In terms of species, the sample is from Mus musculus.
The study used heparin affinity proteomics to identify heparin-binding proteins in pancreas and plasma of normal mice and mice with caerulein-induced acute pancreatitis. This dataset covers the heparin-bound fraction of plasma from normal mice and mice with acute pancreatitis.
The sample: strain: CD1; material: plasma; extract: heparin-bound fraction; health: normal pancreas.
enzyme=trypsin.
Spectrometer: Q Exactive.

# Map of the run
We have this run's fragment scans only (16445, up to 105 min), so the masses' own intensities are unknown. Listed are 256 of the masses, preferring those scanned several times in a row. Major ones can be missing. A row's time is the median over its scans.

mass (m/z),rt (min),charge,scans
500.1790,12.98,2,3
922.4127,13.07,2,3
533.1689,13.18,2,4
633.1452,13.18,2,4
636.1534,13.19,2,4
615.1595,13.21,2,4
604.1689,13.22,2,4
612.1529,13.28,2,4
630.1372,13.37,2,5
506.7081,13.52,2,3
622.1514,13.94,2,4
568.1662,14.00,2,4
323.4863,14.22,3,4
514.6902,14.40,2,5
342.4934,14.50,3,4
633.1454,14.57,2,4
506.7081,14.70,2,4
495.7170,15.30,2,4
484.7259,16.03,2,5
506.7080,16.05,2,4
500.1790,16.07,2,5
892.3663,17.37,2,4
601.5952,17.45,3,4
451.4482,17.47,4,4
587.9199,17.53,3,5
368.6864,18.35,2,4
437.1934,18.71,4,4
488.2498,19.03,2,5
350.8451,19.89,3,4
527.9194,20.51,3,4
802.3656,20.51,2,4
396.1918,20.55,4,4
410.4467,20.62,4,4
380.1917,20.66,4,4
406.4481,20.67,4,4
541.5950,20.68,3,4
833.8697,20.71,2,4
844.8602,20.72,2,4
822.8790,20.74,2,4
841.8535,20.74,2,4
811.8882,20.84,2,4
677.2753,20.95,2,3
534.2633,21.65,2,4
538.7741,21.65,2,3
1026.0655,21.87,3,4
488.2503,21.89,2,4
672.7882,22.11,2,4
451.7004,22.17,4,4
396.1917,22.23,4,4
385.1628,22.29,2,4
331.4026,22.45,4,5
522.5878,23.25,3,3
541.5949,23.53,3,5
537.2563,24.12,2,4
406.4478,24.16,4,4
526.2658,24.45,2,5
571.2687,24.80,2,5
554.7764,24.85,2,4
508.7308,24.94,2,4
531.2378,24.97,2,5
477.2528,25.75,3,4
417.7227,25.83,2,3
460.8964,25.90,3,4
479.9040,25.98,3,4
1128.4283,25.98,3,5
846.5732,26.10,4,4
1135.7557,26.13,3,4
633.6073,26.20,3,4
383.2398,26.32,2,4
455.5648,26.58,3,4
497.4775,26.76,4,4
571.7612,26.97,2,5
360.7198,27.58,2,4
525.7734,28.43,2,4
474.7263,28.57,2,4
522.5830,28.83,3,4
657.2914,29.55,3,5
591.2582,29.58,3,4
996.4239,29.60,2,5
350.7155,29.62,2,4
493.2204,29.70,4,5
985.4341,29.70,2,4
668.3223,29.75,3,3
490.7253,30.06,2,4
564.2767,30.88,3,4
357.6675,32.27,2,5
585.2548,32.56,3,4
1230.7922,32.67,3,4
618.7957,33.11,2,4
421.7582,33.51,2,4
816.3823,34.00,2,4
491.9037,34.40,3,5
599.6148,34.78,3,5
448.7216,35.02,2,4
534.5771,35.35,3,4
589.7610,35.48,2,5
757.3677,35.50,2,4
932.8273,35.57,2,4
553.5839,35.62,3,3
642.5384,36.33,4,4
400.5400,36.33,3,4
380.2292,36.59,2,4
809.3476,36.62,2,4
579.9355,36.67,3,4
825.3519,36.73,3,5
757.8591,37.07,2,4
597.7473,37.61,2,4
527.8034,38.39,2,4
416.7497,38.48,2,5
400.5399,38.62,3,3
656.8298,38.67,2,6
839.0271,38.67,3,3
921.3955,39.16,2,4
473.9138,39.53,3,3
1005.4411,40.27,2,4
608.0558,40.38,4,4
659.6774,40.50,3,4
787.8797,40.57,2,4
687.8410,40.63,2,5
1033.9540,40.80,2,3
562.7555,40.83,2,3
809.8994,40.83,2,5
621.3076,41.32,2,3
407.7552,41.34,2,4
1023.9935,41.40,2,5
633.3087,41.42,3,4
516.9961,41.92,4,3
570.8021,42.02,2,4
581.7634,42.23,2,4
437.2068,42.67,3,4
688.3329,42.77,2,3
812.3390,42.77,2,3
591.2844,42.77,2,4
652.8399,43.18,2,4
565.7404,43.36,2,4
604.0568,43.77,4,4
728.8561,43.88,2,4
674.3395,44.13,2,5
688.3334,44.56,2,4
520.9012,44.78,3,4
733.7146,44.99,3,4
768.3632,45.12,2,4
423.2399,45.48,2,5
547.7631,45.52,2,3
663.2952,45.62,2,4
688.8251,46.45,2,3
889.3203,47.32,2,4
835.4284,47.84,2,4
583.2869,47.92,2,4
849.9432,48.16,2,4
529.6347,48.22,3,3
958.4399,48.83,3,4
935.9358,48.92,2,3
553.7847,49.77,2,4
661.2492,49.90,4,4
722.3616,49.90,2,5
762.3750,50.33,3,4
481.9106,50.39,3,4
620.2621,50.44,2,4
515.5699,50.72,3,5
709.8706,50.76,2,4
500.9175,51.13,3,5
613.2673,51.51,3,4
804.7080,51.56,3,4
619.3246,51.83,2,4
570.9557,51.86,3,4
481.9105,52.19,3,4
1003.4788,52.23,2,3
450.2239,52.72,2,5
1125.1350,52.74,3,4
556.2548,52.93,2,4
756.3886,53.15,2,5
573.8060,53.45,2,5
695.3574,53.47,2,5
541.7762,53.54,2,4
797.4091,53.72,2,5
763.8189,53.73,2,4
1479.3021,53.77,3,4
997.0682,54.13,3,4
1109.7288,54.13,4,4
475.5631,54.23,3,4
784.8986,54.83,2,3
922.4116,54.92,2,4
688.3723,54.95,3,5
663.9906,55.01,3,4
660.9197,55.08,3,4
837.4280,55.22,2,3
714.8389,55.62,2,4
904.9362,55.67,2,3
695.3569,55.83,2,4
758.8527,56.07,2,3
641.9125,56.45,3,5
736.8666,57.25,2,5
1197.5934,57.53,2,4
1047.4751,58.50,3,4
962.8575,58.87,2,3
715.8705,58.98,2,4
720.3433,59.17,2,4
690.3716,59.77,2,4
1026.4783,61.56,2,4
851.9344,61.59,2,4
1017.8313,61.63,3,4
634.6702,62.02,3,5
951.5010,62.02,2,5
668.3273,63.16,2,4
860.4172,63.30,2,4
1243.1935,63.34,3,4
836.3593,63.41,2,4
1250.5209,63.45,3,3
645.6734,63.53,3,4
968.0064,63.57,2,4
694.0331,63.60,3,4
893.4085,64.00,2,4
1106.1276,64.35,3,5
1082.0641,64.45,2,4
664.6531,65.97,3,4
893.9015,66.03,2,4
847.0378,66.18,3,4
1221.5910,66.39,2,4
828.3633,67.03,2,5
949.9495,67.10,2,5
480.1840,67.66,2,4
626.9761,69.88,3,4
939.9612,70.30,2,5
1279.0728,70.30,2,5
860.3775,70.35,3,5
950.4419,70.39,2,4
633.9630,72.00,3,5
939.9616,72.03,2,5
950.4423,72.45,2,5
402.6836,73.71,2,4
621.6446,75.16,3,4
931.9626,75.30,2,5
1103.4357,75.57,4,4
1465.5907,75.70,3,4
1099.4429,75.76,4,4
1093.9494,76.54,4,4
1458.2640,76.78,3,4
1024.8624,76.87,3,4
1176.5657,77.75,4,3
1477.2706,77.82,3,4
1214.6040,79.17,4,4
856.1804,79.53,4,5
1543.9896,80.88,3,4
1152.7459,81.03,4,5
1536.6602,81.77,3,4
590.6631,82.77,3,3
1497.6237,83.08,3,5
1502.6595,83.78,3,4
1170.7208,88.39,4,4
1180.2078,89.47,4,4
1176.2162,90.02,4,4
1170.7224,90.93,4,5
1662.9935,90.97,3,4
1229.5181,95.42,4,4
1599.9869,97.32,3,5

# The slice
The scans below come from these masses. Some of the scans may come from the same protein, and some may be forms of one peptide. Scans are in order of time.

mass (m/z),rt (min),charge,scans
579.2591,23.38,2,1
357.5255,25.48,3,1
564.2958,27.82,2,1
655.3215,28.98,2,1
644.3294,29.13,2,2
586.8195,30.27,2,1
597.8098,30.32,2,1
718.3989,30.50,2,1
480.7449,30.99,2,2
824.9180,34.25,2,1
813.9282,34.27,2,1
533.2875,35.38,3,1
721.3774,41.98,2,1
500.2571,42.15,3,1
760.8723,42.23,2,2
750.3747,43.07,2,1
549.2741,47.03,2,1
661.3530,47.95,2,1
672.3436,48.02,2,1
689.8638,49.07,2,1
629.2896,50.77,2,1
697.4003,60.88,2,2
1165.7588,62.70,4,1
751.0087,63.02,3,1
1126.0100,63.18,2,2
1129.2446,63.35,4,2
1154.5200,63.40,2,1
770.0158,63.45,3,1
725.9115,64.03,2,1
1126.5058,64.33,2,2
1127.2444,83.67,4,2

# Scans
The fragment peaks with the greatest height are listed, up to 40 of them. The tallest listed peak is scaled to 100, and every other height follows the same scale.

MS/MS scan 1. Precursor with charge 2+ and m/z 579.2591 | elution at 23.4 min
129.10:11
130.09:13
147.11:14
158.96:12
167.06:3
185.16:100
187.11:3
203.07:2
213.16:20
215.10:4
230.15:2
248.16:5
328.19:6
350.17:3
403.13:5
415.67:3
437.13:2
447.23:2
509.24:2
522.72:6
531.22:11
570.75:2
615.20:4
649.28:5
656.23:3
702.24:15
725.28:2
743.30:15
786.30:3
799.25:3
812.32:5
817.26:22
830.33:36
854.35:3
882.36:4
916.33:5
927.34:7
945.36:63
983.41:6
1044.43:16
Marked peaks:
- y1, 147.11
- y2, 248.16
- y4, 509.24
- y6, 743.30
- y7, 830.33
- y7²⁺, 415.67
- y8, 945.36
- y9, 1044.43
- y9²⁺, 522.72
- b2, 213.16
- b3, 328.19
- b6, 649.28
- y1-H2O, 129.10
- y1-NH3, 130.09
- y2-H2O, 230.15
- y6-H2O, 725.28
- y7-H2O, 812.32
- y8-H2O, 927.34
- a2, 185.16
- p-NH3²⁺, 570.75
- VD-CO internal, 187.11
- DS internal, 203.07
- VD internal, 215.10
- DSPD[Cation:Na] internal, 437.13
Ranked matches:
* LVDSPDC[Carbamidomethyl]TTK with a sodium ion in place of a proton (+21.982 Da); the site is not settled, 90%
From: Plasma kallikrein (Klkb1, P26262)

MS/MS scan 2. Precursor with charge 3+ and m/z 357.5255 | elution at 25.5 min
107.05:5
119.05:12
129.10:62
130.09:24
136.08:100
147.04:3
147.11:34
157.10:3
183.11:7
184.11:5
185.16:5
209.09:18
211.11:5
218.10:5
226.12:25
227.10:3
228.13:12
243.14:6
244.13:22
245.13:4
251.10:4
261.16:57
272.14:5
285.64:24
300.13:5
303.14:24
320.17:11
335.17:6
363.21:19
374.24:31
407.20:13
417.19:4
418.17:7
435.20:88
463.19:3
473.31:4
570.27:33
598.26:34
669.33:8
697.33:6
Marked peaks:
- y1, 147.11
- y2, 261.16
- y3, 374.24
- y4, 473.31
- b2, 320.17
- b3, 435.20
- b3²⁺, 218.10
- b4, 598.26
- b5, 697.33
- y1-H2O, 129.10
- y1-NH3, 130.09
- y2-H2O, 243.14
- y2-NH3, 244.13
- b2-NH3, 303.14
- b3-H2O, 417.19
- b3-NH3, 418.17
- a3, 407.20
- a4, 570.27
- a5, 669.33
- IN internal, 228.13
- RD internal, 272.14
- imm Y, 136.08
Ranked matches:
* YRDYVINK, 99%
From: Plasma kallikrein (Klkb1, P26262)

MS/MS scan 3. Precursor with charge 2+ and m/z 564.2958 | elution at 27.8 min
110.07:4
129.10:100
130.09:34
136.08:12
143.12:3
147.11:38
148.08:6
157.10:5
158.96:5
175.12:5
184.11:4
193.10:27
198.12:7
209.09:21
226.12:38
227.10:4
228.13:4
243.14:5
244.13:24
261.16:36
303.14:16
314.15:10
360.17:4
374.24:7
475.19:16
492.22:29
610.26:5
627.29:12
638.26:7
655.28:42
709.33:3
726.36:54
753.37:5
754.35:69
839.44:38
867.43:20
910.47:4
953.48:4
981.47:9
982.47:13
Against scan 2, this peptide measures about 57.02 Da heavier. Recurring here: scan 2's y1, y2 and y3. Shifted by that mass: that scan's b3 to 492.22, b4 to 655.28, b5 to 754.35.
Marked peaks:
- y1, 147.11
- y2, 261.16
- y3, 374.24
- b3, 492.22
- b4, 655.28
- b5, 754.35
- b6, 867.43
- b7, 981.47
- y1-H2O, 129.10
- y1-NH3, 130.09
- y2-H2O, 243.14
- y2-NH3, 244.13
- b2-NH3, 360.17
- b3-NH3, 475.19
- b4-NH3, 638.26
- a1, 193.10
- a4, 627.29
- a5, 726.36
- a6, 839.44
- a7, 953.48
- IN internal, 228.13
- imm Y, 136.08
Ranked matches:
* [Carbamidomethyl]-YRDYVINK, 75%
* none of these, 25%
From: Plasma kallikrein (Klkb1, P26262), if the peptide is right

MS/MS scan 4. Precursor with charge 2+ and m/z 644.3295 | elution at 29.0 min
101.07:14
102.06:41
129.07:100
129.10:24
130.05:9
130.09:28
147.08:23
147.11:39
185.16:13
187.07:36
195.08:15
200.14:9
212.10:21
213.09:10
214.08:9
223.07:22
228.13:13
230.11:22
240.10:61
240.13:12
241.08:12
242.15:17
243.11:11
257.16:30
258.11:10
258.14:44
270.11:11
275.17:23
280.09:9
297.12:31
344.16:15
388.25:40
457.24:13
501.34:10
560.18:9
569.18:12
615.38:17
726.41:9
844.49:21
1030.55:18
Marked peaks:
- y1, 147.11
- y2, 275.17
- y3, 388.25
- y4, 501.34
- y5, 615.38
- y7, 844.49
- y9, 1030.55
- b2, 258.11
- y1-H2O, 129.10
- y1-NH3, 130.09
- y2-H2O, 257.16
- y2-NH3, 258.14
- y6-NH3, 726.41
- b2-H2O, 240.10
- b2-NH3, 241.08
- b3-H2O, 297.12
- a1, 102.06
- a2, 230.11
- GE internal, 187.07
- NI-CO internal, 200.14
- NI internal, 228.13
- LQ internal, 242.15
- QN internal, 243.11
- TQN internal, 344.16
- TQNI internal, 457.24
- imm Q, 101.07
Ranked matches:
* EQGETQNILQK, 99%
From: Plasma kallikrein (Klkb1, P26262)

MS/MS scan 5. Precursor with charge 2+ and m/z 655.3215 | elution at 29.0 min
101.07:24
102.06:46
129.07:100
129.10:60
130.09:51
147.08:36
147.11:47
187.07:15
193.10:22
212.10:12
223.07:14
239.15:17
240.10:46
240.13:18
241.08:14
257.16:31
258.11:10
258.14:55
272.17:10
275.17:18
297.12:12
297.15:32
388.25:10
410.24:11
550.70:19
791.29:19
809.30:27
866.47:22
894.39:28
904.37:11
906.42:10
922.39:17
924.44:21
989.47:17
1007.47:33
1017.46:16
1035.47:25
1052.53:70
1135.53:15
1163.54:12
Compared with scan 4, the neutral mass is about 21.98 Da heavier. Shared peaks include scan 4's b2, y1, y2 and y3. Shifted by that mass: scan 4's y9 to 1052.53.
Marked peaks:
- y1, 147.11
- y2, 275.17
- y3, 388.25
- y9, 1052.53
- b2, 258.11
- b7, 809.30
- b8, 922.39
- b9, 1035.47
- b10, 1163.54
- y1-H2O, 129.10
- y1-NH3, 130.09
- y2-H2O, 257.16
- y2-NH3, 258.14
- b2-H2O, 240.10
- b2-NH3, 241.08
- b3-H2O, 297.12
- b7-H2O, 791.29
- b8-H2O, 904.37
- b9-H2O, 1017.46
- a1, 102.06
- a8, 894.39
- a9, 1007.47
- a10, 1135.53
- imm Q, 101.07
Ranked matches:
* EQGETQNILQK + a sodium ion in place of a proton (+21.982 Da) (site open), 90%
From: Plasma kallikrein (Klkb1, P26262)

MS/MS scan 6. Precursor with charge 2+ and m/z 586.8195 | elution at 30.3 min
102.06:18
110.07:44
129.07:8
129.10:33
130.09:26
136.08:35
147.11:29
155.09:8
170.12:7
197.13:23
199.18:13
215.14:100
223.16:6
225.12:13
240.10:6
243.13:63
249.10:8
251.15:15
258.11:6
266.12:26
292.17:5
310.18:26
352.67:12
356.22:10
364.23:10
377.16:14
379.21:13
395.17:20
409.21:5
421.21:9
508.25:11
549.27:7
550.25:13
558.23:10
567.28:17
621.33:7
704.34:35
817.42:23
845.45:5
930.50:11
Marked peaks:
- y1, 147.11
- y2, 310.18
- y4, 567.28
- y5, 704.34
- y5²⁺, 352.67
- y6, 817.42
- y6²⁺, 409.21
- y7, 930.50
- b2, 243.13
- b3, 356.22
- y1-H2O, 129.10
- y1-NH3, 130.09
- y2-H2O, 292.17
- y3-H2O, 421.21
- y4-H2O, 549.27
- y4-NH3, 550.25
- b2-H2O, 225.12
- b7-H2O, 845.45
- a1, 102.06
- a2, 215.14
- IH-CO internal, 223.16
- QE-H2O internal, 240.10
- IH internal, 251.15
- QE internal, 258.11
- HQ internal, 266.12
- IIH internal, 364.23
- HQE-H2O internal, 377.16
- IHQ internal, 379.21
- HQE internal, 395.17
- IHQE internal, 508.25
- HQEY internal, 558.23
- imm H, 110.07
- imm Y, 136.08
Ranked matches:
* ELIIHQEYK, 99%
From: Plasma kallikrein (Klkb1, P26262)

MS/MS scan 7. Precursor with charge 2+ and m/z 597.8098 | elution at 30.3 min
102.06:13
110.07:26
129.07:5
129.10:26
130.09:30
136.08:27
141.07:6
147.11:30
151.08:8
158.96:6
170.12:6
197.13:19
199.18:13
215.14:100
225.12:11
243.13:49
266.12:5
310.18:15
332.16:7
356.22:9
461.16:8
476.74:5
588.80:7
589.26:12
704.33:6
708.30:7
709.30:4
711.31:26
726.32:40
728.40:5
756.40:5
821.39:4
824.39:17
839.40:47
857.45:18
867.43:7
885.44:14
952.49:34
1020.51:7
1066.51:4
Against scan 6, the neutral mass is about 21.98 Da heavier. The peaks in common include that scan's b2, b3, y1 and y2. Shifted by that mass: scan 6's y4 to 589.26, y5 to 726.32, y6 to 839.40, y7 to 952.49.
Marked peaks:
- y1, 147.11
- y2, 310.18
- y4, 589.26
- y5, 726.32
- y6, 839.40
- y7, 952.49
- y7²⁺, 476.74
- b2, 243.13
- b3, 356.22
- b7, 885.44
- y1-H2O, 129.10
- y1-NH3, 130.09
- y5-H2O, 708.30
- y6-H2O, 821.39
- b2-H2O, 225.12
- b7-H2O, 867.43
- a1, 102.06
- a2, 215.14
- a7, 857.45
- p-H2O²⁺, 588.80
- HQ internal, 266.12
- imm H, 110.07
- imm Y, 136.08
Ranked matches:
* ELIIHQEYK plus a sodium ion in place of a proton (+21.982 Da), site not determined, 90%
From: Plasma kallikrein (Klkb1, P26262)

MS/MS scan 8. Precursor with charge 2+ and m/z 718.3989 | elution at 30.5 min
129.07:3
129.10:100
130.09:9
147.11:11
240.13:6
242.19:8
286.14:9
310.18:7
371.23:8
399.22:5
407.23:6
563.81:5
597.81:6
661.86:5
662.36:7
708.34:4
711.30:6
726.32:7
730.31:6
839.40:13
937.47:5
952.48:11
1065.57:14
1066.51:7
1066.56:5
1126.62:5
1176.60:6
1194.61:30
Relative to scan 7, the neutral mass is about 241.18 Da heavier. The peaks in common include that scan's y1, y2, y5, y6 and y7. Moved by the same mass: that scan's b7 to 1126.62 (b9 here).
Marked peaks:
- y1, 147.11
- y2, 310.18
- y5, 726.32
- y6, 839.40
- y7, 952.48
- y8, 1065.57
- y9, 1194.61
- y9²⁺, 597.81
- y10²⁺, 661.86
- b2, 242.19
- b3, 371.23
- b9, 1126.62
- b9²⁺, 563.81
- y1-H2O, 129.10
- y1-NH3, 130.09
- y9-H2O, 1176.60
- y10²⁺+i, 662.36
Ranked matches:
* IKELIIHQEYK plus a sodium ion in place of a proton (+21.982 Da), site not determined, 90%
From: Plasma kallikrein (Klkb1, P26262)

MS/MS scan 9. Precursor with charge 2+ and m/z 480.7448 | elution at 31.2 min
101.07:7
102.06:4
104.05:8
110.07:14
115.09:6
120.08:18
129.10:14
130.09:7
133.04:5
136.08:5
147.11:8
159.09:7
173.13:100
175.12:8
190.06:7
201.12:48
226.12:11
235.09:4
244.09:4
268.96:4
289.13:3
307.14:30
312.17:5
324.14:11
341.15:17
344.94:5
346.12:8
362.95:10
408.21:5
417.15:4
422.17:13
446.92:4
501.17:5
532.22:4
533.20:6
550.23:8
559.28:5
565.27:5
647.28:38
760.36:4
Marked peaks:
- y1, 147.11
- y2, 307.14
- y3, 422.17
- y4, 550.23
- y5, 647.28
- y5²⁺, 324.14
- y6, 760.36
- b2, 201.12
- y1-H2O, 129.10
- y1-NH3, 130.09
- y2-H2O, 289.13
- y4-H2O, 532.22
- y4-NH3, 533.20
- a2, 173.13
- PQ internal, 226.12
- QD internal, 244.09
- PQD internal, 341.15
- PQDC[Carbamidomethyl] internal, 501.17
- imm Q, 101.07
- imm C(cam), 133.04
Ranked matches:
* SLLPQDC[Carbamidomethyl]K, 99%
From: Plasma kallikrein (Klkb1, P26262)

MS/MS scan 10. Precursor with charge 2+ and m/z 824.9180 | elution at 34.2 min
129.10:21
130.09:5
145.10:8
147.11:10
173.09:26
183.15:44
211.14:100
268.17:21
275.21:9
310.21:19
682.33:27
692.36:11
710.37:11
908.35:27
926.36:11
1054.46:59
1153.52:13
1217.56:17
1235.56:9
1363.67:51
Marked peaks:
- y1, 147.11
- y2, 275.21
- y8, 1054.46
- y9, 1153.52
- y11, 1363.67
- y11²⁺, 682.33
- b2, 173.09
- y1-H2O, 129.10
- y1-NH3, 130.09
- b3-H2O, 268.17
- a2, 145.10
- IP-CO internal, 183.15
- IP internal, 211.14
- PLV internal, 310.21
Ranked matches:
* ATIPLVPNEEC[Carbamidomethyl]QKK and a sodium ion in place of a proton (+21.982 Da), position not fixed by the fragments, 40%
* none of these, 60%
From: Plasma kallikrein (Klkb1, P26262), if the peptide is right

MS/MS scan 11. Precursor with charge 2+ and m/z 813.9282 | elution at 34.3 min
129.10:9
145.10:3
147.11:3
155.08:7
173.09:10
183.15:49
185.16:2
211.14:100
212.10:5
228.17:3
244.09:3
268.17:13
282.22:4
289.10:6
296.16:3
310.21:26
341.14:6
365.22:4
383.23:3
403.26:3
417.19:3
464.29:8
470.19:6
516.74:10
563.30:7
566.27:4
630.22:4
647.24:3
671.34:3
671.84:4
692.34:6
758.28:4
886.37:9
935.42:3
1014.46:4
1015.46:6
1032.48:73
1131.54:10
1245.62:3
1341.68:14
Marked peaks:
- y1, 147.11
- y3, 403.26
- y4, 563.30
- y5, 692.34
- y7, 935.42
- y8, 1032.48
- y8²⁺, 516.74
- y9, 1131.54
- y9²⁺, 566.27
- y11, 1341.68
- y11²⁺, 671.34
- b2, 173.09
- b4, 383.23
- y1-H2O, 129.10
- y8-H2O, 1014.46
- y8-NH3, 1015.46
- b2-H2O, 155.08
- b3-H2O, 268.17
- b4-H2O, 365.22
- a2, 145.10
- IP-CO internal, 183.15
- IP internal, 211.14
- PN internal, 212.10
- NE internal, 244.09
- C[Carbamidomethyl]Q internal, 289.10
- PLV internal, 310.21
- PNE internal, 341.14
- C[Carbamidomethyl]QK internal, 417.19
- PNEE internal, 470.19
- PNEEC[Carbamidomethyl] internal, 630.22
- PNEEC[Carbamidomethyl]Q internal, 758.28
- y11²⁺+i, 671.84
Ranked matches:
* ATIPLVPNEEC[Carbamidomethyl]QKK, 99%
From: Plasma kallikrein (Klkb1, P26262)

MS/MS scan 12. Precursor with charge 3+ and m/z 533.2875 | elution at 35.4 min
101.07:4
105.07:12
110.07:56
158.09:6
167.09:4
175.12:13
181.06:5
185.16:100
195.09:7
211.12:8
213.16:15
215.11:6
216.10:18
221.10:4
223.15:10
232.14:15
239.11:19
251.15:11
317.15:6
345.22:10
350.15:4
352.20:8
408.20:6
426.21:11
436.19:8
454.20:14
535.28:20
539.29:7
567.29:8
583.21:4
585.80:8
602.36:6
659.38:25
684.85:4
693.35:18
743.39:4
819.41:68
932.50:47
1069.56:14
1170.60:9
Marked peaks:
- y1, 175.12
- y2, 232.14
- y3, 345.22
- y6, 602.36
- y7, 659.38
- y8, 819.41
- y9, 932.50
- y10, 1069.56
- y10²⁺, 535.28
- y11, 1170.60
- y11²⁺, 585.80
- y13²⁺, 693.35
- b2, 213.16
- y1-NH3, 158.09
- y2-NH3, 215.11
- a2, 185.16
- TH-CO internal, 211.12
- SQ internal, 216.10
- TH-H2O internal, 221.10
- HL-CO internal, 223.15
- TH internal, 239.11
- HL internal, 251.15
- SQT internal, 317.15
- THL internal, 352.20
- SQTH internal, 454.20
- imm Q, 101.07
- imm H, 110.07
Ranked matches:
* LVSQTHLC[Carbamidomethyl]GGSIIGR, 99%
From: Plasma kallikrein (Klkb1, P26262)

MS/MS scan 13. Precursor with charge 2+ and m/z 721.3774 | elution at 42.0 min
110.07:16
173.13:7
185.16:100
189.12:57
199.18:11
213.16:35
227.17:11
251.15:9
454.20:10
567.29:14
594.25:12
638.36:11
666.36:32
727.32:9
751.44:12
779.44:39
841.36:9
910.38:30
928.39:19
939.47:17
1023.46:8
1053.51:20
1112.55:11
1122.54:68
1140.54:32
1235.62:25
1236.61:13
Marked peaks:
- y2, 189.12
- b2, 213.16
- b6, 666.36
- b7, 779.44
- b8, 939.47
- b10, 1053.51
- b11, 1140.54
- b11-H2O, 1122.54
- b12-H2O, 1235.62
- b12-NH3, 1236.61
- a2, 185.16
- a6, 638.36
- a7, 751.44
- a11, 1112.55
- II-CO internal, 199.18
- II internal, 227.17
- HL internal, 251.15
- SQTH internal, 454.20
- imm H, 110.07
Ranked matches:
* LVSQTHLC[Carbamidomethyl]GGSIIG, 99%
From: Plasma kallikrein (Klkb1, P26262)

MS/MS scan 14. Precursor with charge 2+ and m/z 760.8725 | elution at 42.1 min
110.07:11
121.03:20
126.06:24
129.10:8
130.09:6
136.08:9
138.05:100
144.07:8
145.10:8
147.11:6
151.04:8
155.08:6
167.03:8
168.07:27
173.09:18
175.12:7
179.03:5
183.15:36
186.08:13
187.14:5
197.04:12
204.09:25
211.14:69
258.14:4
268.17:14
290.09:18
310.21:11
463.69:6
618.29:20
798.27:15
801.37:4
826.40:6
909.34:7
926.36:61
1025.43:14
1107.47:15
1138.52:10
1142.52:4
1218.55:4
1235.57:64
Against scan 11, the neutral mass is about 106.11 Da lighter. Recurring here: that scan's b2 and y1. Moved by the same mass, divided by the ion's charge: that scan's y8 to 926.36 (y7 here), y8²⁺ to 463.69 (y7²⁺ here), y9 to 1025.43 (y8 here), y11 to 1235.57 (y10 here), y11²⁺ to 618.29 (y10²⁺ here).
Marked peaks:
- y1, 147.11
- y7, 926.36
- y7²⁺, 463.69
- y8, 1025.43
- y9, 1138.52
- y10, 1235.57
- y10²⁺, 618.29
- b2, 173.09
- y1-H2O, 129.10
- y1-NH3, 130.09
- y2-NH3, 258.14
- y7-NH3, 909.34
- y10-NH3, 1218.55
- b2-H2O, 155.08
- b3-H2O, 268.17
- a2, 145.10
- PLV internal, 310.21
Ranked matches:
* ATIPLVPNEEC[Carbamidomethyl]QK with a sodium ion in place of a proton (+21.982 Da); the site is not settled, 90%
From: Plasma kallikrein (Klkb1, P26262)

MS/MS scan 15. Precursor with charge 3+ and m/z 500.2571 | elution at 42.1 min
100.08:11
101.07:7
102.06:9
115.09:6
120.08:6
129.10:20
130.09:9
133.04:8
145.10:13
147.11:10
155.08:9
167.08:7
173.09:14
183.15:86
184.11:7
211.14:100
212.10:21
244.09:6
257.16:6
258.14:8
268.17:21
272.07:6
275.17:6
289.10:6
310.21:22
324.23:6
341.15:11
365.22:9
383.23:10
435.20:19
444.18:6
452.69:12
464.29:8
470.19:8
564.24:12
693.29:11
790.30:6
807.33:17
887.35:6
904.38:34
Compared with scan 14, this peptide measures about 21.98 Da lighter. Recurring here: that scan's b2 and y1. Shifted by that mass, divided by the ion's charge: that scan's y7 to 904.38, y7²⁺ to 452.69.
Marked peaks:
- y1, 147.11
- y2, 275.17
- y3, 435.20
- y4, 564.24
- y5, 693.29
- y6, 807.33
- y7, 904.38
- y7²⁺, 452.69
- b2, 173.09
- b4, 383.23
- y1-H2O, 129.10
- y1-NH3, 130.09
- y2-H2O, 257.16
- y2-NH3, 258.14
- y6-NH3, 790.30
- y7-NH3, 887.35
- y7-NH3²⁺, 444.18
- b2-H2O, 155.08
- b3-H2O, 268.17
- b4-H2O, 365.22
- a2, 145.10
- PLV internal, 310.21
- IPL internal, 324.23
- PNE internal, 341.15
- PNEE internal, 470.19
- imm Q, 101.07
- imm E, 102.06
- imm C(cam), 133.04
Ranked matches:
* ATIPLVPNEEC[Carbamidomethyl]QK, 99%
From: Plasma kallikrein (Klkb1, P26262)

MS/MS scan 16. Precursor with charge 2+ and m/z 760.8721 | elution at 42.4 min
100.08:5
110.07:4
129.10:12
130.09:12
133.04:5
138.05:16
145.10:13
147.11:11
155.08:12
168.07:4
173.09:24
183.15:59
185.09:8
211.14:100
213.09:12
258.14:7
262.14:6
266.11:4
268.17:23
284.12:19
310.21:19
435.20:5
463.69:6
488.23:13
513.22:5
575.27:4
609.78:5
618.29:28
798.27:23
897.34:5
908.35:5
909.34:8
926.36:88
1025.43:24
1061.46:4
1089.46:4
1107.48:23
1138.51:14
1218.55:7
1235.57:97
The same precursor as scan 14 and at about the same time. Shared peaks include scan 14's b2, y1, y7, y7²⁺, y8, y9, y10 and y10²⁺.
Marked peaks:
- y1, 147.11
- y3, 435.20
- y7, 926.36
- y7²⁺, 463.69
- y8, 1025.43
- y8²⁺, 513.22
- y9, 1138.51
- y10, 1235.57
- y10²⁺, 618.29
- b2, 173.09
- y1-H2O, 129.10
- y1-NH3, 130.09
- y2-NH3, 258.14
- y7-H2O, 908.35
- y7-NH3, 909.34
- y10-NH3, 1218.55
- y10-NH3²⁺, 609.78
- b2-H2O, 155.08
- b3-H2O, 268.17
- a2, 145.10
- IP-CO internal, 183.15
- IP internal, 211.14
- PLV internal, 310.21
- imm C(cam), 133.04
Ranked matches:
* ATIPLVPNEEC[Carbamidomethyl]QK plus a sodium ion in place of a proton (+21.982 Da), site not determined, 90%
From: Plasma kallikrein (Klkb1, P26262)

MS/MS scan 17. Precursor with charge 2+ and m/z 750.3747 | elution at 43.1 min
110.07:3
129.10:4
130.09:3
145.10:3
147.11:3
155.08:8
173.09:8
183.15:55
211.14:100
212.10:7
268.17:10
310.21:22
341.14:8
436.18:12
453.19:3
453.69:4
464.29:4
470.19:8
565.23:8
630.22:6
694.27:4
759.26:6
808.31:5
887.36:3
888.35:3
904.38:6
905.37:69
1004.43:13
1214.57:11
Against scan 15, this peptide measures about 0.99 Da heavier. Shared peaks include scan 15's b2 and y1. Moved by the same mass: that scan's y3 to 436.18, y4 to 565.23, y5 to 694.27, y6 to 808.31, y7 to 905.37.
Marked peaks:
- y1, 147.11
- y3, 436.18
- y4, 565.23
- y5, 694.27
- y6, 808.31
- y7, 905.37
- y7²⁺, 453.19
- y8, 1004.43
- y10, 1214.57
- b2, 173.09
- y1-H2O, 129.10
- y1-NH3, 130.09
- y7-H2O, 887.36
- b2-H2O, 155.08
- b3-H2O, 268.17
- a2, 145.10
- IP-CO internal, 183.15
- IP internal, 211.14
- PN internal, 212.10
- PLV internal, 310.21
- PNE internal, 341.14
- PNEE internal, 470.19
- PNEEC[Carbamidomethyl] internal, 630.22
- PNEEC[Carbamidomethyl]Q[Deamidated] internal, 759.26
Ranked matches:
* ATIPLVPNEEC[Carbamidomethyl]Q[Deamidated]K, 99%
From: Plasma kallikrein (Klkb1, P26262)

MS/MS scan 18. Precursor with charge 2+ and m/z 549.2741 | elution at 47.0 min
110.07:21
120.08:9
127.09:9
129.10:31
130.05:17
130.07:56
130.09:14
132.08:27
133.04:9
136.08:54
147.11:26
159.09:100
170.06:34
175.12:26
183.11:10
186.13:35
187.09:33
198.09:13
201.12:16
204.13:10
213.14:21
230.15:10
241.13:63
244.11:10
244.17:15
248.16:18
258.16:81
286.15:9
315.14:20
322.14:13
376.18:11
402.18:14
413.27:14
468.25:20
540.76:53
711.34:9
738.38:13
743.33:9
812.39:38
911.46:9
Marked peaks:
- y1, 147.11
- y2, 248.16
- y4, 468.25
- y6, 711.34
- y7, 812.39
- y8, 911.46
- b2, 286.15
- y1-H2O, 129.10
- y1-NH3, 130.09
- y2-H2O, 230.15
- a2, 258.16
- p-NH3²⁺, 540.76
- VT-H2O internal, 183.11
- VT internal, 201.12
- GW internal, 244.11
- GYT internal, 322.14
- TGWG internal, 402.18
- imm Y, 136.08
- imm W, 159.09
Ranked matches:
* WVTGWGYTK, 99%
From: Plasma kallikrein (Klkb1, P26262)

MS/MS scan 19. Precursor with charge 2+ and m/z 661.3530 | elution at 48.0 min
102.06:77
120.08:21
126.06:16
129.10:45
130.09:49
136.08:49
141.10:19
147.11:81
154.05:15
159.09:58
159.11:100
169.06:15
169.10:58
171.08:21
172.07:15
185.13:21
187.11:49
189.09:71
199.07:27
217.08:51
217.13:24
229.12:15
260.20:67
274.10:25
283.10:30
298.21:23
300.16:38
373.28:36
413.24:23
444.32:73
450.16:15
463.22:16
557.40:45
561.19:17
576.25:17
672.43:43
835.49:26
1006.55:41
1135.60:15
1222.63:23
Marked peaks:
- y1, 147.11
- y2, 260.20
- y3, 373.28
- y4, 444.32
- y5, 557.40
- y6, 672.43
- y7, 835.49
- y9, 1006.55
- y10, 1135.60
- y11, 1222.63
- b2, 187.11
- y1-H2O, 129.10
- y1-NH3, 130.09
- b2-H2O, 169.10
- a2, 159.11
- GN internal, 172.07
- IA internal, 185.13
- SE-CO internal, 189.09
- SE-H2O internal, 199.07
- SE internal, 217.08
- DI internal, 229.12
- SEG internal, 274.10
- IAL internal, 298.21
- DIA internal, 300.16
- DIAL internal, 413.24
- GNYD internal, 450.16
- YDIA internal, 463.22
- imm E, 102.06
- imm Y, 136.08
Ranked matches:
* VSEGNYDIALIK, 99%
From: Plasma kallikrein (Klkb1, P26262)

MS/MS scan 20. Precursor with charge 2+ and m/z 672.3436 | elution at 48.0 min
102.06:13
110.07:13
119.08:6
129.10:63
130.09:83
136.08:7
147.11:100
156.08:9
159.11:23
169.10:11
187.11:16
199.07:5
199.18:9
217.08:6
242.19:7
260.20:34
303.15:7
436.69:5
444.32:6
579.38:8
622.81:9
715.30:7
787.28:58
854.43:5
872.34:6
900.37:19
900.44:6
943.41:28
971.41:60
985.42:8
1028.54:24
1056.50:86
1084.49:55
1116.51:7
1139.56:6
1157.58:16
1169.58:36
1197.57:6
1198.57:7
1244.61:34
Against scan 19, this peptide measures about 21.98 Da heavier. The peaks in common include scan 19's b2, y1, y2 and y4. Shifted by that mass: that scan's y9 to 1028.54, y10 to 1157.58, y11 to 1244.61.
Marked peaks:
- y1, 147.11
- y2, 260.20
- y4, 444.32
- y9, 1028.54
- y10, 1157.58
- y11, 1244.61
- y11²⁺, 622.81
- b2, 187.11
- b7, 787.28
- b8, 900.37
- b9, 971.41
- b10, 1084.49
- b11, 1197.57
- y1-H2O, 129.10
- y1-NH3, 130.09
- y2-H2O, 242.19
- y10-H2O, 1139.56
- b2-H2O, 169.10
- a2, 159.11
- a9, 943.41
- a10, 1056.50
- a11, 1169.58
- SE-H2O internal, 199.07
- SE internal, 217.08
- imm E, 102.06
- imm Y, 136.08
- b11+i, 1198.57
Ranked matches:
* VSEGNYDIALIK + a sodium ion in place of a proton (+21.982 Da) (site open), 90%
From: Plasma kallikrein (Klkb1, P26262)

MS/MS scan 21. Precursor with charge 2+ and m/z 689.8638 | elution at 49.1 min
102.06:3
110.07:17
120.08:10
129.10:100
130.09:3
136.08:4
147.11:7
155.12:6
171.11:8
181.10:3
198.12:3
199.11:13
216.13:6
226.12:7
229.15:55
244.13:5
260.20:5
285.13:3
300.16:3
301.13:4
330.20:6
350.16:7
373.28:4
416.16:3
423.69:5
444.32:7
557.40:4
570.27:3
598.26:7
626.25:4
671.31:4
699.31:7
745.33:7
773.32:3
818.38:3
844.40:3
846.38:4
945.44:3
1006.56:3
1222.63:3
Against scan 19, this peptide measures about 57.02 Da heavier. The peaks in common include that scan's y1, y2, y3, y4, y5, y9 and y11. Shifted by that mass: that scan's b2 to 244.13.
Marked peaks:
- y1, 147.11
- y2, 260.20
- y3, 373.28
- y4, 444.32
- y5, 557.40
- y9, 1006.56
- y11, 1222.63
- b2, 244.13
- y1-NH3, 130.09
- b2-H2O, 226.12
- a1, 129.10
- a2, 216.13
- DIA internal, 300.16
- imm E, 102.06
- imm Y, 136.08
Ranked matches:
* [Carbamidomethyl]-VSEGNYDIALIK, 90%
From: Plasma kallikrein (Klkb1, P26262)

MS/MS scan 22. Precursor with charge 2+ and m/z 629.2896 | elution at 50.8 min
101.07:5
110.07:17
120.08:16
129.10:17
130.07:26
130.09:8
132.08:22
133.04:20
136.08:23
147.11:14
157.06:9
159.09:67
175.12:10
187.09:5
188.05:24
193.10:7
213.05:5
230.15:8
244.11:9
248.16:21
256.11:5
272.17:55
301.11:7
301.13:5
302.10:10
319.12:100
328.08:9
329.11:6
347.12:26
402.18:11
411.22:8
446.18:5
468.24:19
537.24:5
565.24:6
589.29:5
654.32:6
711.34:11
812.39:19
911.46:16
Against scan 18, this peptide measures about 160.03 Da heavier. The peaks in common include scan 18's y1, y2, y4, y6, y7 and y8. Moved by the same mass: that scan's b2 to 446.18 (b3 here).
Marked peaks:
- y1, 147.11
- y2, 248.16
- y3, 411.22
- y4, 468.24
- y5, 654.32
- y6, 711.34
- y7, 812.39
- y8, 911.46
- b2, 347.12
- b3, 446.18
- y1-H2O, 129.10
- y1-NH3, 130.09
- y2-H2O, 230.15
- b2-H2O, 329.11
- a1, 133.04
- a2, 319.12
- GW internal, 244.11
- GWG internal, 301.13
- TGWG internal, 402.18
- imm Y, 136.08
- imm W, 159.09
Ranked matches:
* C[Carbamidomethyl]WVTGWGYTK, 99%
From: Plasma kallikrein (Klkb1, P26262)

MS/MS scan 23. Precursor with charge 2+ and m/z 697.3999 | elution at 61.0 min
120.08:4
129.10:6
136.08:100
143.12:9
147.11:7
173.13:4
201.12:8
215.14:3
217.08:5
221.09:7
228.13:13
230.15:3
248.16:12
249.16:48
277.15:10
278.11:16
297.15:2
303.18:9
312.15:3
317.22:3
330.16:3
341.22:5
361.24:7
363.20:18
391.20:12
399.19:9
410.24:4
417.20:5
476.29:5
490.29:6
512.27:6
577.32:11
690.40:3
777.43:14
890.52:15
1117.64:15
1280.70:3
Marked peaks:
- y1, 147.11
- y2, 248.16
- y3, 361.24
- y4, 490.29
- y5, 577.32
- y6, 690.40
- y7, 777.43
- y8, 890.52
- y11, 1117.64
- y12, 1280.70
- b2, 277.15
- b4, 391.20
- y1-H2O, 129.10
- y2-H2O, 230.15
- a2, 249.16
- a4, 363.20
- LS-CO internal, 173.13
- LS internal, 201.12
- IT internal, 215.14
- SE internal, 217.08
- YG internal, 221.09
- GGI internal, 228.13
- YGG internal, 278.11
- LSE-H2O internal, 312.15
- LSE internal, 330.16
- GGIL internal, 341.22
- SLSE internal, 417.20
- imm Y, 136.08
Ranked matches:
* IYGGILSLSEITK, 99%
From: Plasma kallikrein (Klkb1, P26262)

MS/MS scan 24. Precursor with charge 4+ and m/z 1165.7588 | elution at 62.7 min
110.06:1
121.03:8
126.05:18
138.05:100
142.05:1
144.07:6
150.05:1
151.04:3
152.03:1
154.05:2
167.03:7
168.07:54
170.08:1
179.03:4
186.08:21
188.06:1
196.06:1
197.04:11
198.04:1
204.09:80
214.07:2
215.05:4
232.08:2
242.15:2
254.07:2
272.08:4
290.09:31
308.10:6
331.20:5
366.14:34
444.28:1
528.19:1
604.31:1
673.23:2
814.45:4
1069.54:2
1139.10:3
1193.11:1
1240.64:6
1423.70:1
Marked peaks:
- y3, 331.20
- y4, 444.28
- y5, 604.31
- y7, 814.45
- b2, 242.15
- oxonium HexNAc fragment, 138.05
- oxonium HexNAc fragment, 144.07
- oxonium HexNAc-2H2O, 168.07
- oxonium HexNAc-H2O, 186.08
- oxonium HexNAc, 204.09
- oxonium NeuGc-H2O, 290.09
- oxonium NeuGc, 308.10
- oxonium HexHexNAc, 366.14
- oxonium Hex2HexNAc, 528.19
- Y0²⁺, 1139.10
- Y1²⁺, 1240.64
Ranked matches:
* LQTPLNYTEFQKPIC[Carbamidomethyl]LPSK, glycosylated (about 2383 Da of glycan, composition uncertain), 90%
From: Plasma kallikrein (Klkb1, P26262)

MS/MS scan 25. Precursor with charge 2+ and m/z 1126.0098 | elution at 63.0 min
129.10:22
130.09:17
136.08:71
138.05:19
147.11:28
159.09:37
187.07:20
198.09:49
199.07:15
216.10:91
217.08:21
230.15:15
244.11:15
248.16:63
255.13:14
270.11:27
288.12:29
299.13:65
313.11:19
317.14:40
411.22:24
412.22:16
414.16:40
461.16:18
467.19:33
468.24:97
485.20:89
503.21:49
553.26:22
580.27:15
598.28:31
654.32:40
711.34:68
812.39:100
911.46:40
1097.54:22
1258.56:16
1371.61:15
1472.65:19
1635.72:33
Against scan 22, the neutral mass is about 993.44 Da heavier. Shared peaks include that scan's y1, y2, y3, y4, y5, y6, y7 and y8.
Marked peaks:
- y1, 147.11
- y2, 248.16
- y3, 411.22
- y4, 468.24
- y5, 654.32
- y6, 711.34
- y7, 812.39
- y8, 911.46
- y9, 1097.54
- y11, 1371.61
- y12, 1472.65
- y13, 1635.72
- b2, 187.07
- b3, 288.12
- b5, 503.21
- y1-H2O, 129.10
- y1-NH3, 130.09
- y2-H2O, 230.15
- b3-H2O, 270.11
- b5-H2O, 485.20
- b6-H2O, 598.28
- TN-H2O internal, 198.09
- DT-H2O internal, 199.07
- TN internal, 216.10
- DT internal, 217.08
- GW internal, 244.11
- TNT-H2O internal, 299.13
- TNT internal, 317.14
- NC[Carbamidomethyl]W internal, 461.16
- imm Y, 136.08
- imm W, 159.09
Ranked matches:
* ADTNTIYTNC[Carbamidomethyl]WVTGWGYTK, 99%
From: Plasma kallikrein (Klkb1, P26262)

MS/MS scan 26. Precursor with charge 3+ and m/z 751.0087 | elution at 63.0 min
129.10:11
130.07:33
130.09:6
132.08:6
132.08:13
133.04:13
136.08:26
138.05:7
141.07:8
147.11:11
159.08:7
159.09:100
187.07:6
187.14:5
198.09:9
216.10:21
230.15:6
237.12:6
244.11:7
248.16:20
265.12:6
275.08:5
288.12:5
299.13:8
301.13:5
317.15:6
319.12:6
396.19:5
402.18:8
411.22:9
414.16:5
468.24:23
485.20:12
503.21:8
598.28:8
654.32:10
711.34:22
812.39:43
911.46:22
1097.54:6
The same neutral mass as scan 25, in a different charge state and at about the same time. Recurring here: scan 25's y2, y3, y4, y5, y6, y7, y8 and y9.
Marked peaks:
- y1, 147.11
- y2, 248.16
- y3, 411.22
- y4, 468.24
- y5, 654.32
- y6, 711.34
- y7, 812.39
- y8, 911.46
- y9, 1097.54
- b2, 187.07
- b3, 288.12
- b5, 503.21
- y1-H2O, 129.10
- y1-NH3, 130.09
- y2-H2O, 230.15
- b5-H2O, 485.20
- b6-H2O, 598.28
- a2, 159.08
- TN-H2O internal, 198.09
- TN internal, 216.10
- YT-CO internal, 237.12
- GW internal, 244.11
- YT internal, 265.12
- NC[Carbamidomethyl] internal, 275.08
- TNT-H2O internal, 299.13
- GWG internal, 301.13
- TNT internal, 317.15
- TGWG internal, 402.18
- imm C(cam), 133.04
- imm Y, 136.08
- imm W, 159.09
Ranked matches:
* ADTNTIYTNC[Carbamidomethyl]WVTGWGYTK, 99%
From: Plasma kallikrein (Klkb1, P26262)

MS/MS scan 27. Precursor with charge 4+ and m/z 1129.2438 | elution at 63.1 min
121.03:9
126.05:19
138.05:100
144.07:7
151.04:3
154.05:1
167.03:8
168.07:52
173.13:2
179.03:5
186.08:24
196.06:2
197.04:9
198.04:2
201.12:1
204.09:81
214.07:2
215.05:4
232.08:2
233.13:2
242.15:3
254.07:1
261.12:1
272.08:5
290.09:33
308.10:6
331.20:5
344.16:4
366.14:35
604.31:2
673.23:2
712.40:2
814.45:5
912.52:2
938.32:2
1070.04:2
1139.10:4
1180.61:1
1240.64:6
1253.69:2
Marked peaks:
- y3, 331.20
- y5, 604.31
- y7, 814.45
- b2, 242.15
- oxonium HexNAc fragment, 138.05
- oxonium HexNAc fragment, 144.07
- oxonium HexNAc-2H2O, 168.07
- oxonium HexNAc-H2O, 186.08
- oxonium HexNAc, 204.09
- oxonium NeuGc-H2O, 290.09
- oxonium NeuGc, 308.10
- oxonium HexHexNAc, 366.14
- Y0²⁺, 1139.10
- Y1²⁺, 1240.64
Ranked matches:
* LQTPLN[Glycan:HexNAc4Hex5NeuGc2]YTEFQKPIC[Carbamidomethyl]LPSK, 90%
From: Plasma kallikrein (Klkb1, P26262)

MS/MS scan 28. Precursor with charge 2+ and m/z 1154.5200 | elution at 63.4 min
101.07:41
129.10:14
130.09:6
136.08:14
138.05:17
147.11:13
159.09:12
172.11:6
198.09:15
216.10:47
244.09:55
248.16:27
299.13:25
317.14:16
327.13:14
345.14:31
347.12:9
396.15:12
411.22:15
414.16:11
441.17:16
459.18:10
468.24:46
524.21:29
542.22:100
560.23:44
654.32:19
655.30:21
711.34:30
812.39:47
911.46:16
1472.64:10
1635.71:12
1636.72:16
Compared with scan 25, this peptide measures about 57.02 Da heavier. The peaks in common include scan 25's y2, y3, y4, y5, y6, y7, y8 and y13. Shifted by that mass: scan 25's b2 to 244.09, b3 to 345.14, b5 to 560.23.
Marked peaks:
- y1, 147.11
- y2, 248.16
- y3, 411.22
- y4, 468.24
- y5, 654.32
- y6, 711.34
- y7, 812.39
- y8, 911.46
- y13, 1635.71
- b2, 244.09
- b3, 345.14
- b4, 459.18
- b5, 560.23
- y1-H2O, 129.10
- y1-NH3, 130.09
- b3-H2O, 327.13
- b4-H2O, 441.17
- b5-H2O, 542.22
- b6-H2O, 655.30
- a1, 101.07
- a2, 216.10
- a3, 317.14
- C[Carbamidomethyl]W internal, 347.12
- imm Y, 136.08
- imm W, 159.09
- y13+i, 1636.72
Ranked matches:
* [Carbamidomethyl]-ADTNTIYTNC[Carbamidomethyl]WVTGWGYTK, 75%
* none of these, 25%
From: Plasma kallikrein (Klkb1, P26262), if the peptide is right

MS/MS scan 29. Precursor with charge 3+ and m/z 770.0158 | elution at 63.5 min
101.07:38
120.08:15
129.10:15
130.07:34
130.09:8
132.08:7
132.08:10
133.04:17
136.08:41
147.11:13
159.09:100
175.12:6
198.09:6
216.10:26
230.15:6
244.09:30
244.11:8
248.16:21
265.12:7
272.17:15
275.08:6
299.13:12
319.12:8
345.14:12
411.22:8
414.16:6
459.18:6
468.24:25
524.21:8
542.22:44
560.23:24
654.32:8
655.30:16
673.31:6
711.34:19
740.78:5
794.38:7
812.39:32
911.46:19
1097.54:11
Against scan 25, the neutral mass is about 57.02 Da heavier. Shared peaks include scan 25's y2, y3, y4, y5, y6, y7, y8 and y9. Shifted by that mass: scan 25's b2 to 244.09, b3 to 345.14, b5 to 560.23.
Marked peaks:
- y1, 147.11
- y2, 248.16
- y3, 411.22
- y4, 468.24
- y5, 654.32
- y6, 711.34
- y7, 812.39
- y8, 911.46
- y9, 1097.54
- b2, 244.09
- b3, 345.14
- b4, 459.18
- b5, 560.23
- b6, 673.31
- y1-H2O, 129.10
- y1-NH3, 130.09
- y2-H2O, 230.15
- y7-H2O, 794.38
- b5-H2O, 542.22
- b6-H2O, 655.30
- a1, 101.07
- a2, 216.10
- GW internal, 244.11
- YT internal, 265.12
- NC[Carbamidomethyl] internal, 275.08
- imm C(cam), 133.04
- imm Y, 136.08
- imm W, 159.09
Ranked matches:
* [Carbamidomethyl]-ADTNTIYTNC[Carbamidomethyl]WVTGWGYTK, 70%
* none of these, 30%
From: Plasma kallikrein (Klkb1, P26262), if the peptide is right

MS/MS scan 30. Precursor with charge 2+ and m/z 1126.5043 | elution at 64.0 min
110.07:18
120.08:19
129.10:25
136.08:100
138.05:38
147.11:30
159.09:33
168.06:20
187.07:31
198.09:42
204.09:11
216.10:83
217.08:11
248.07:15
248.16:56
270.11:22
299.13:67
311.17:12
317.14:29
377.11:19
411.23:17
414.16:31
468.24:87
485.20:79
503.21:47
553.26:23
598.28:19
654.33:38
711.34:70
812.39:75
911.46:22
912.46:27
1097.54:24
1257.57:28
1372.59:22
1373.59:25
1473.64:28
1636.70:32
Against scan 25, this peptide measures about 0.99 Da heavier. Shared peaks include scan 25's y2, y3, y4, y5, y6, y7, y8 and y9. Moved by the same mass: that scan's y11 to 1372.59, y12 to 1473.64, y13 to 1636.70.
Marked peaks:
- y1, 147.11
- y2, 248.16
- y3, 411.23
- y4, 468.24
- y5, 654.33
- y6, 711.34
- y7, 812.39
- y8, 911.46
- y9, 1097.54
- y10, 1257.57
- y11, 1372.59
- y12, 1473.64
- y13, 1636.70
- b2, 187.07
- b5, 503.21
- y1-H2O, 129.10
- b3-H2O, 270.11
- b5-H2O, 485.20
- b6-H2O, 598.28
- TN-H2O internal, 198.09
- TN internal, 216.10
- DT internal, 217.08
- TNT-H2O internal, 299.13
- TNT internal, 317.14
- TN[Deamidated]C[Carbamidomethyl] internal, 377.11
- imm Y, 136.08
- imm W, 159.09
- y11+i, 1373.59
Ranked matches:
* ADTNTIYTN[Deamidated]C[Carbamidomethyl]WVTGWGYTK, 99%
From: Plasma kallikrein (Klkb1, P26262)

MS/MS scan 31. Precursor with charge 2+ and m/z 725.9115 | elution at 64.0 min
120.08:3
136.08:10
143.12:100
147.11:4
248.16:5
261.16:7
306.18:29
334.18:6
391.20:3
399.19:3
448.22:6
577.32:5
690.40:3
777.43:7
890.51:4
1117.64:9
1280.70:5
Against scan 23, this peptide measures about 57.02 Da heavier. Recurring here: that scan's y1, y2, y5, y6, y7, y8, y11 and y12. Moved by the same mass: scan 23's b2 to 334.18, b4 to 448.22.
Marked peaks:
- y1, 147.11
- y2, 248.16
- y5, 577.32
- y6, 690.40
- y7, 777.43
- y8, 890.51
- y11, 1117.64
- y12, 1280.70
- b2, 334.18
- b3, 391.20
- b4, 448.22
- a1, 143.12
- a2, 306.18
- imm Y, 136.08
Ranked matches:
* [Carbamidomethyl]-IYGGILSLSEITK, 90%
From: Plasma kallikrein (Klkb1, P26262)

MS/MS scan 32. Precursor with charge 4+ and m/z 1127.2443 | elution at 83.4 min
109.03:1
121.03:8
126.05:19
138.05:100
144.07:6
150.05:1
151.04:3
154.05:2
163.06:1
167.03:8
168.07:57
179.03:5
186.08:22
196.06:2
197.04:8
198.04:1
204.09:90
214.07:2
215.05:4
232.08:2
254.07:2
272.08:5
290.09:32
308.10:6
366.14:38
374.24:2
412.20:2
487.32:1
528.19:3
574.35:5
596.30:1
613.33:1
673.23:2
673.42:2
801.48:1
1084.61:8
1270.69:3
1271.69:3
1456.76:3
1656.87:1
Marked peaks: none
Ranked matches: unidentified

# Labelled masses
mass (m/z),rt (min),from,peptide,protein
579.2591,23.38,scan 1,LVDSPDC[Carbamidomethyl]TTK + a sodium ion in place of a proton (+21.982 Da) (site open),Klkb1
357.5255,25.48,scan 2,YRDYVINK,Klkb1
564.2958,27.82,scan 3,[Carbamidomethyl]-YRDYVINK (uncertain),"Klkb1, if the peptide is right"
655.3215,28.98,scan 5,"EQGETQNILQK plus a sodium ion in place of a proton (+21.982 Da), site not determined",Klkb1
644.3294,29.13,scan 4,EQGETQNILQK,Klkb1
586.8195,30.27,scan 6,ELIIHQEYK,Klkb1
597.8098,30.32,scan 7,"ELIIHQEYK and a sodium ion in place of a proton (+21.982 Da), position not fixed by the fragments",Klkb1
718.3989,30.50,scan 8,"IKELIIHQEYK plus a sodium ion in place of a proton (+21.982 Da), site not determined",Klkb1
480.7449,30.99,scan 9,SLLPQDC[Carbamidomethyl]K,Klkb1
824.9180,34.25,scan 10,"ATIPLVPNEEC[Carbamidomethyl]QKK plus a sodium ion in place of a proton (+21.982 Da), site not determined (only a guess)","Klkb1, if the peptide is right"
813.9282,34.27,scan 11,ATIPLVPNEEC[Carbamidomethyl]QKK,Klkb1
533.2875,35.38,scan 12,LVSQTHLC[Carbamidomethyl]GGSIIGR,Klkb1
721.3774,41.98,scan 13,LVSQTHLC[Carbamidomethyl]GGSIIG,Klkb1
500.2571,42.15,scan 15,ATIPLVPNEEC[Carbamidomethyl]QK,Klkb1
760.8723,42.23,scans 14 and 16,ATIPLVPNEEC[Carbamidomethyl]QK + a sodium ion in place of a proton (+21.982 Da) (site open),Klkb1
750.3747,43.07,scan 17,ATIPLVPNEEC[Carbamidomethyl]Q[Deamidated]K,Klkb1
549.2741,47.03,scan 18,WVTGWGYTK,Klkb1
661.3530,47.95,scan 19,VSEGNYDIALIK,Klkb1
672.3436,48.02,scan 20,"VSEGNYDIALIK plus a sodium ion in place of a proton (+21.982 Da), site not determined",Klkb1
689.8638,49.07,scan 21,[Carbamidomethyl]-VSEGNYDIALIK,Klkb1
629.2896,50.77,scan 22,C[Carbamidomethyl]WVTGWGYTK,Klkb1
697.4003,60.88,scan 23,IYGGILSLSEITK,Klkb1
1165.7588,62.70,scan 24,LQTPLNYTEFQKPIC[Carbamidomethyl]LPSK plus an N-glycan near 2383 Da; its composition is open,Klkb1
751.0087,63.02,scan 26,ADTNTIYTNC[Carbamidomethyl]WVTGWGYTK,Klkb1
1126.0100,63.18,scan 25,ADTNTIYTNC[Carbamidomethyl]WVTGWGYTK,Klkb1
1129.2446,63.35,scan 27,LQTPLN[Glycan:HexNAc4Hex5NeuGc2]YTEFQKPIC[Carbamidomethyl]LPSK,Klkb1
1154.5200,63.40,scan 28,[Carbamidomethyl]-ADTNTIYTNC[Carbamidomethyl]WVTGWGYTK (uncertain),"Klkb1, if the peptide is right"
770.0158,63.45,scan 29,[Carbamidomethyl]-ADTNTIYTNC[Carbamidomethyl]WVTGWGYTK (uncertain),"Klkb1, if the peptide is right"
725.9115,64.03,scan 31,[Carbamidomethyl]-IYGGILSLSEITK,Klkb1
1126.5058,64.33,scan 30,ADTNTIYTN[Deamidated]C[Carbamidomethyl]WVTGWGYTK,Klkb1
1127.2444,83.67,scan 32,unknown,-

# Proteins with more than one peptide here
- Scans 1, 2, 4, 5, 6, 7, 8, 9, 11, 12, 13, 14, 15, 16, 17, 18, 19, 20, 21, 22, 23, 24, 25, 26, 27, 30 and 31: 16 peptides of Plasma kallikrein (Klkb1, P26262). These scans cover residues 334-341, 377-386, 412-426, 447-459 and 466-559 of its 638 residues. Scans 3, 10, 28 and 29 may belong here too.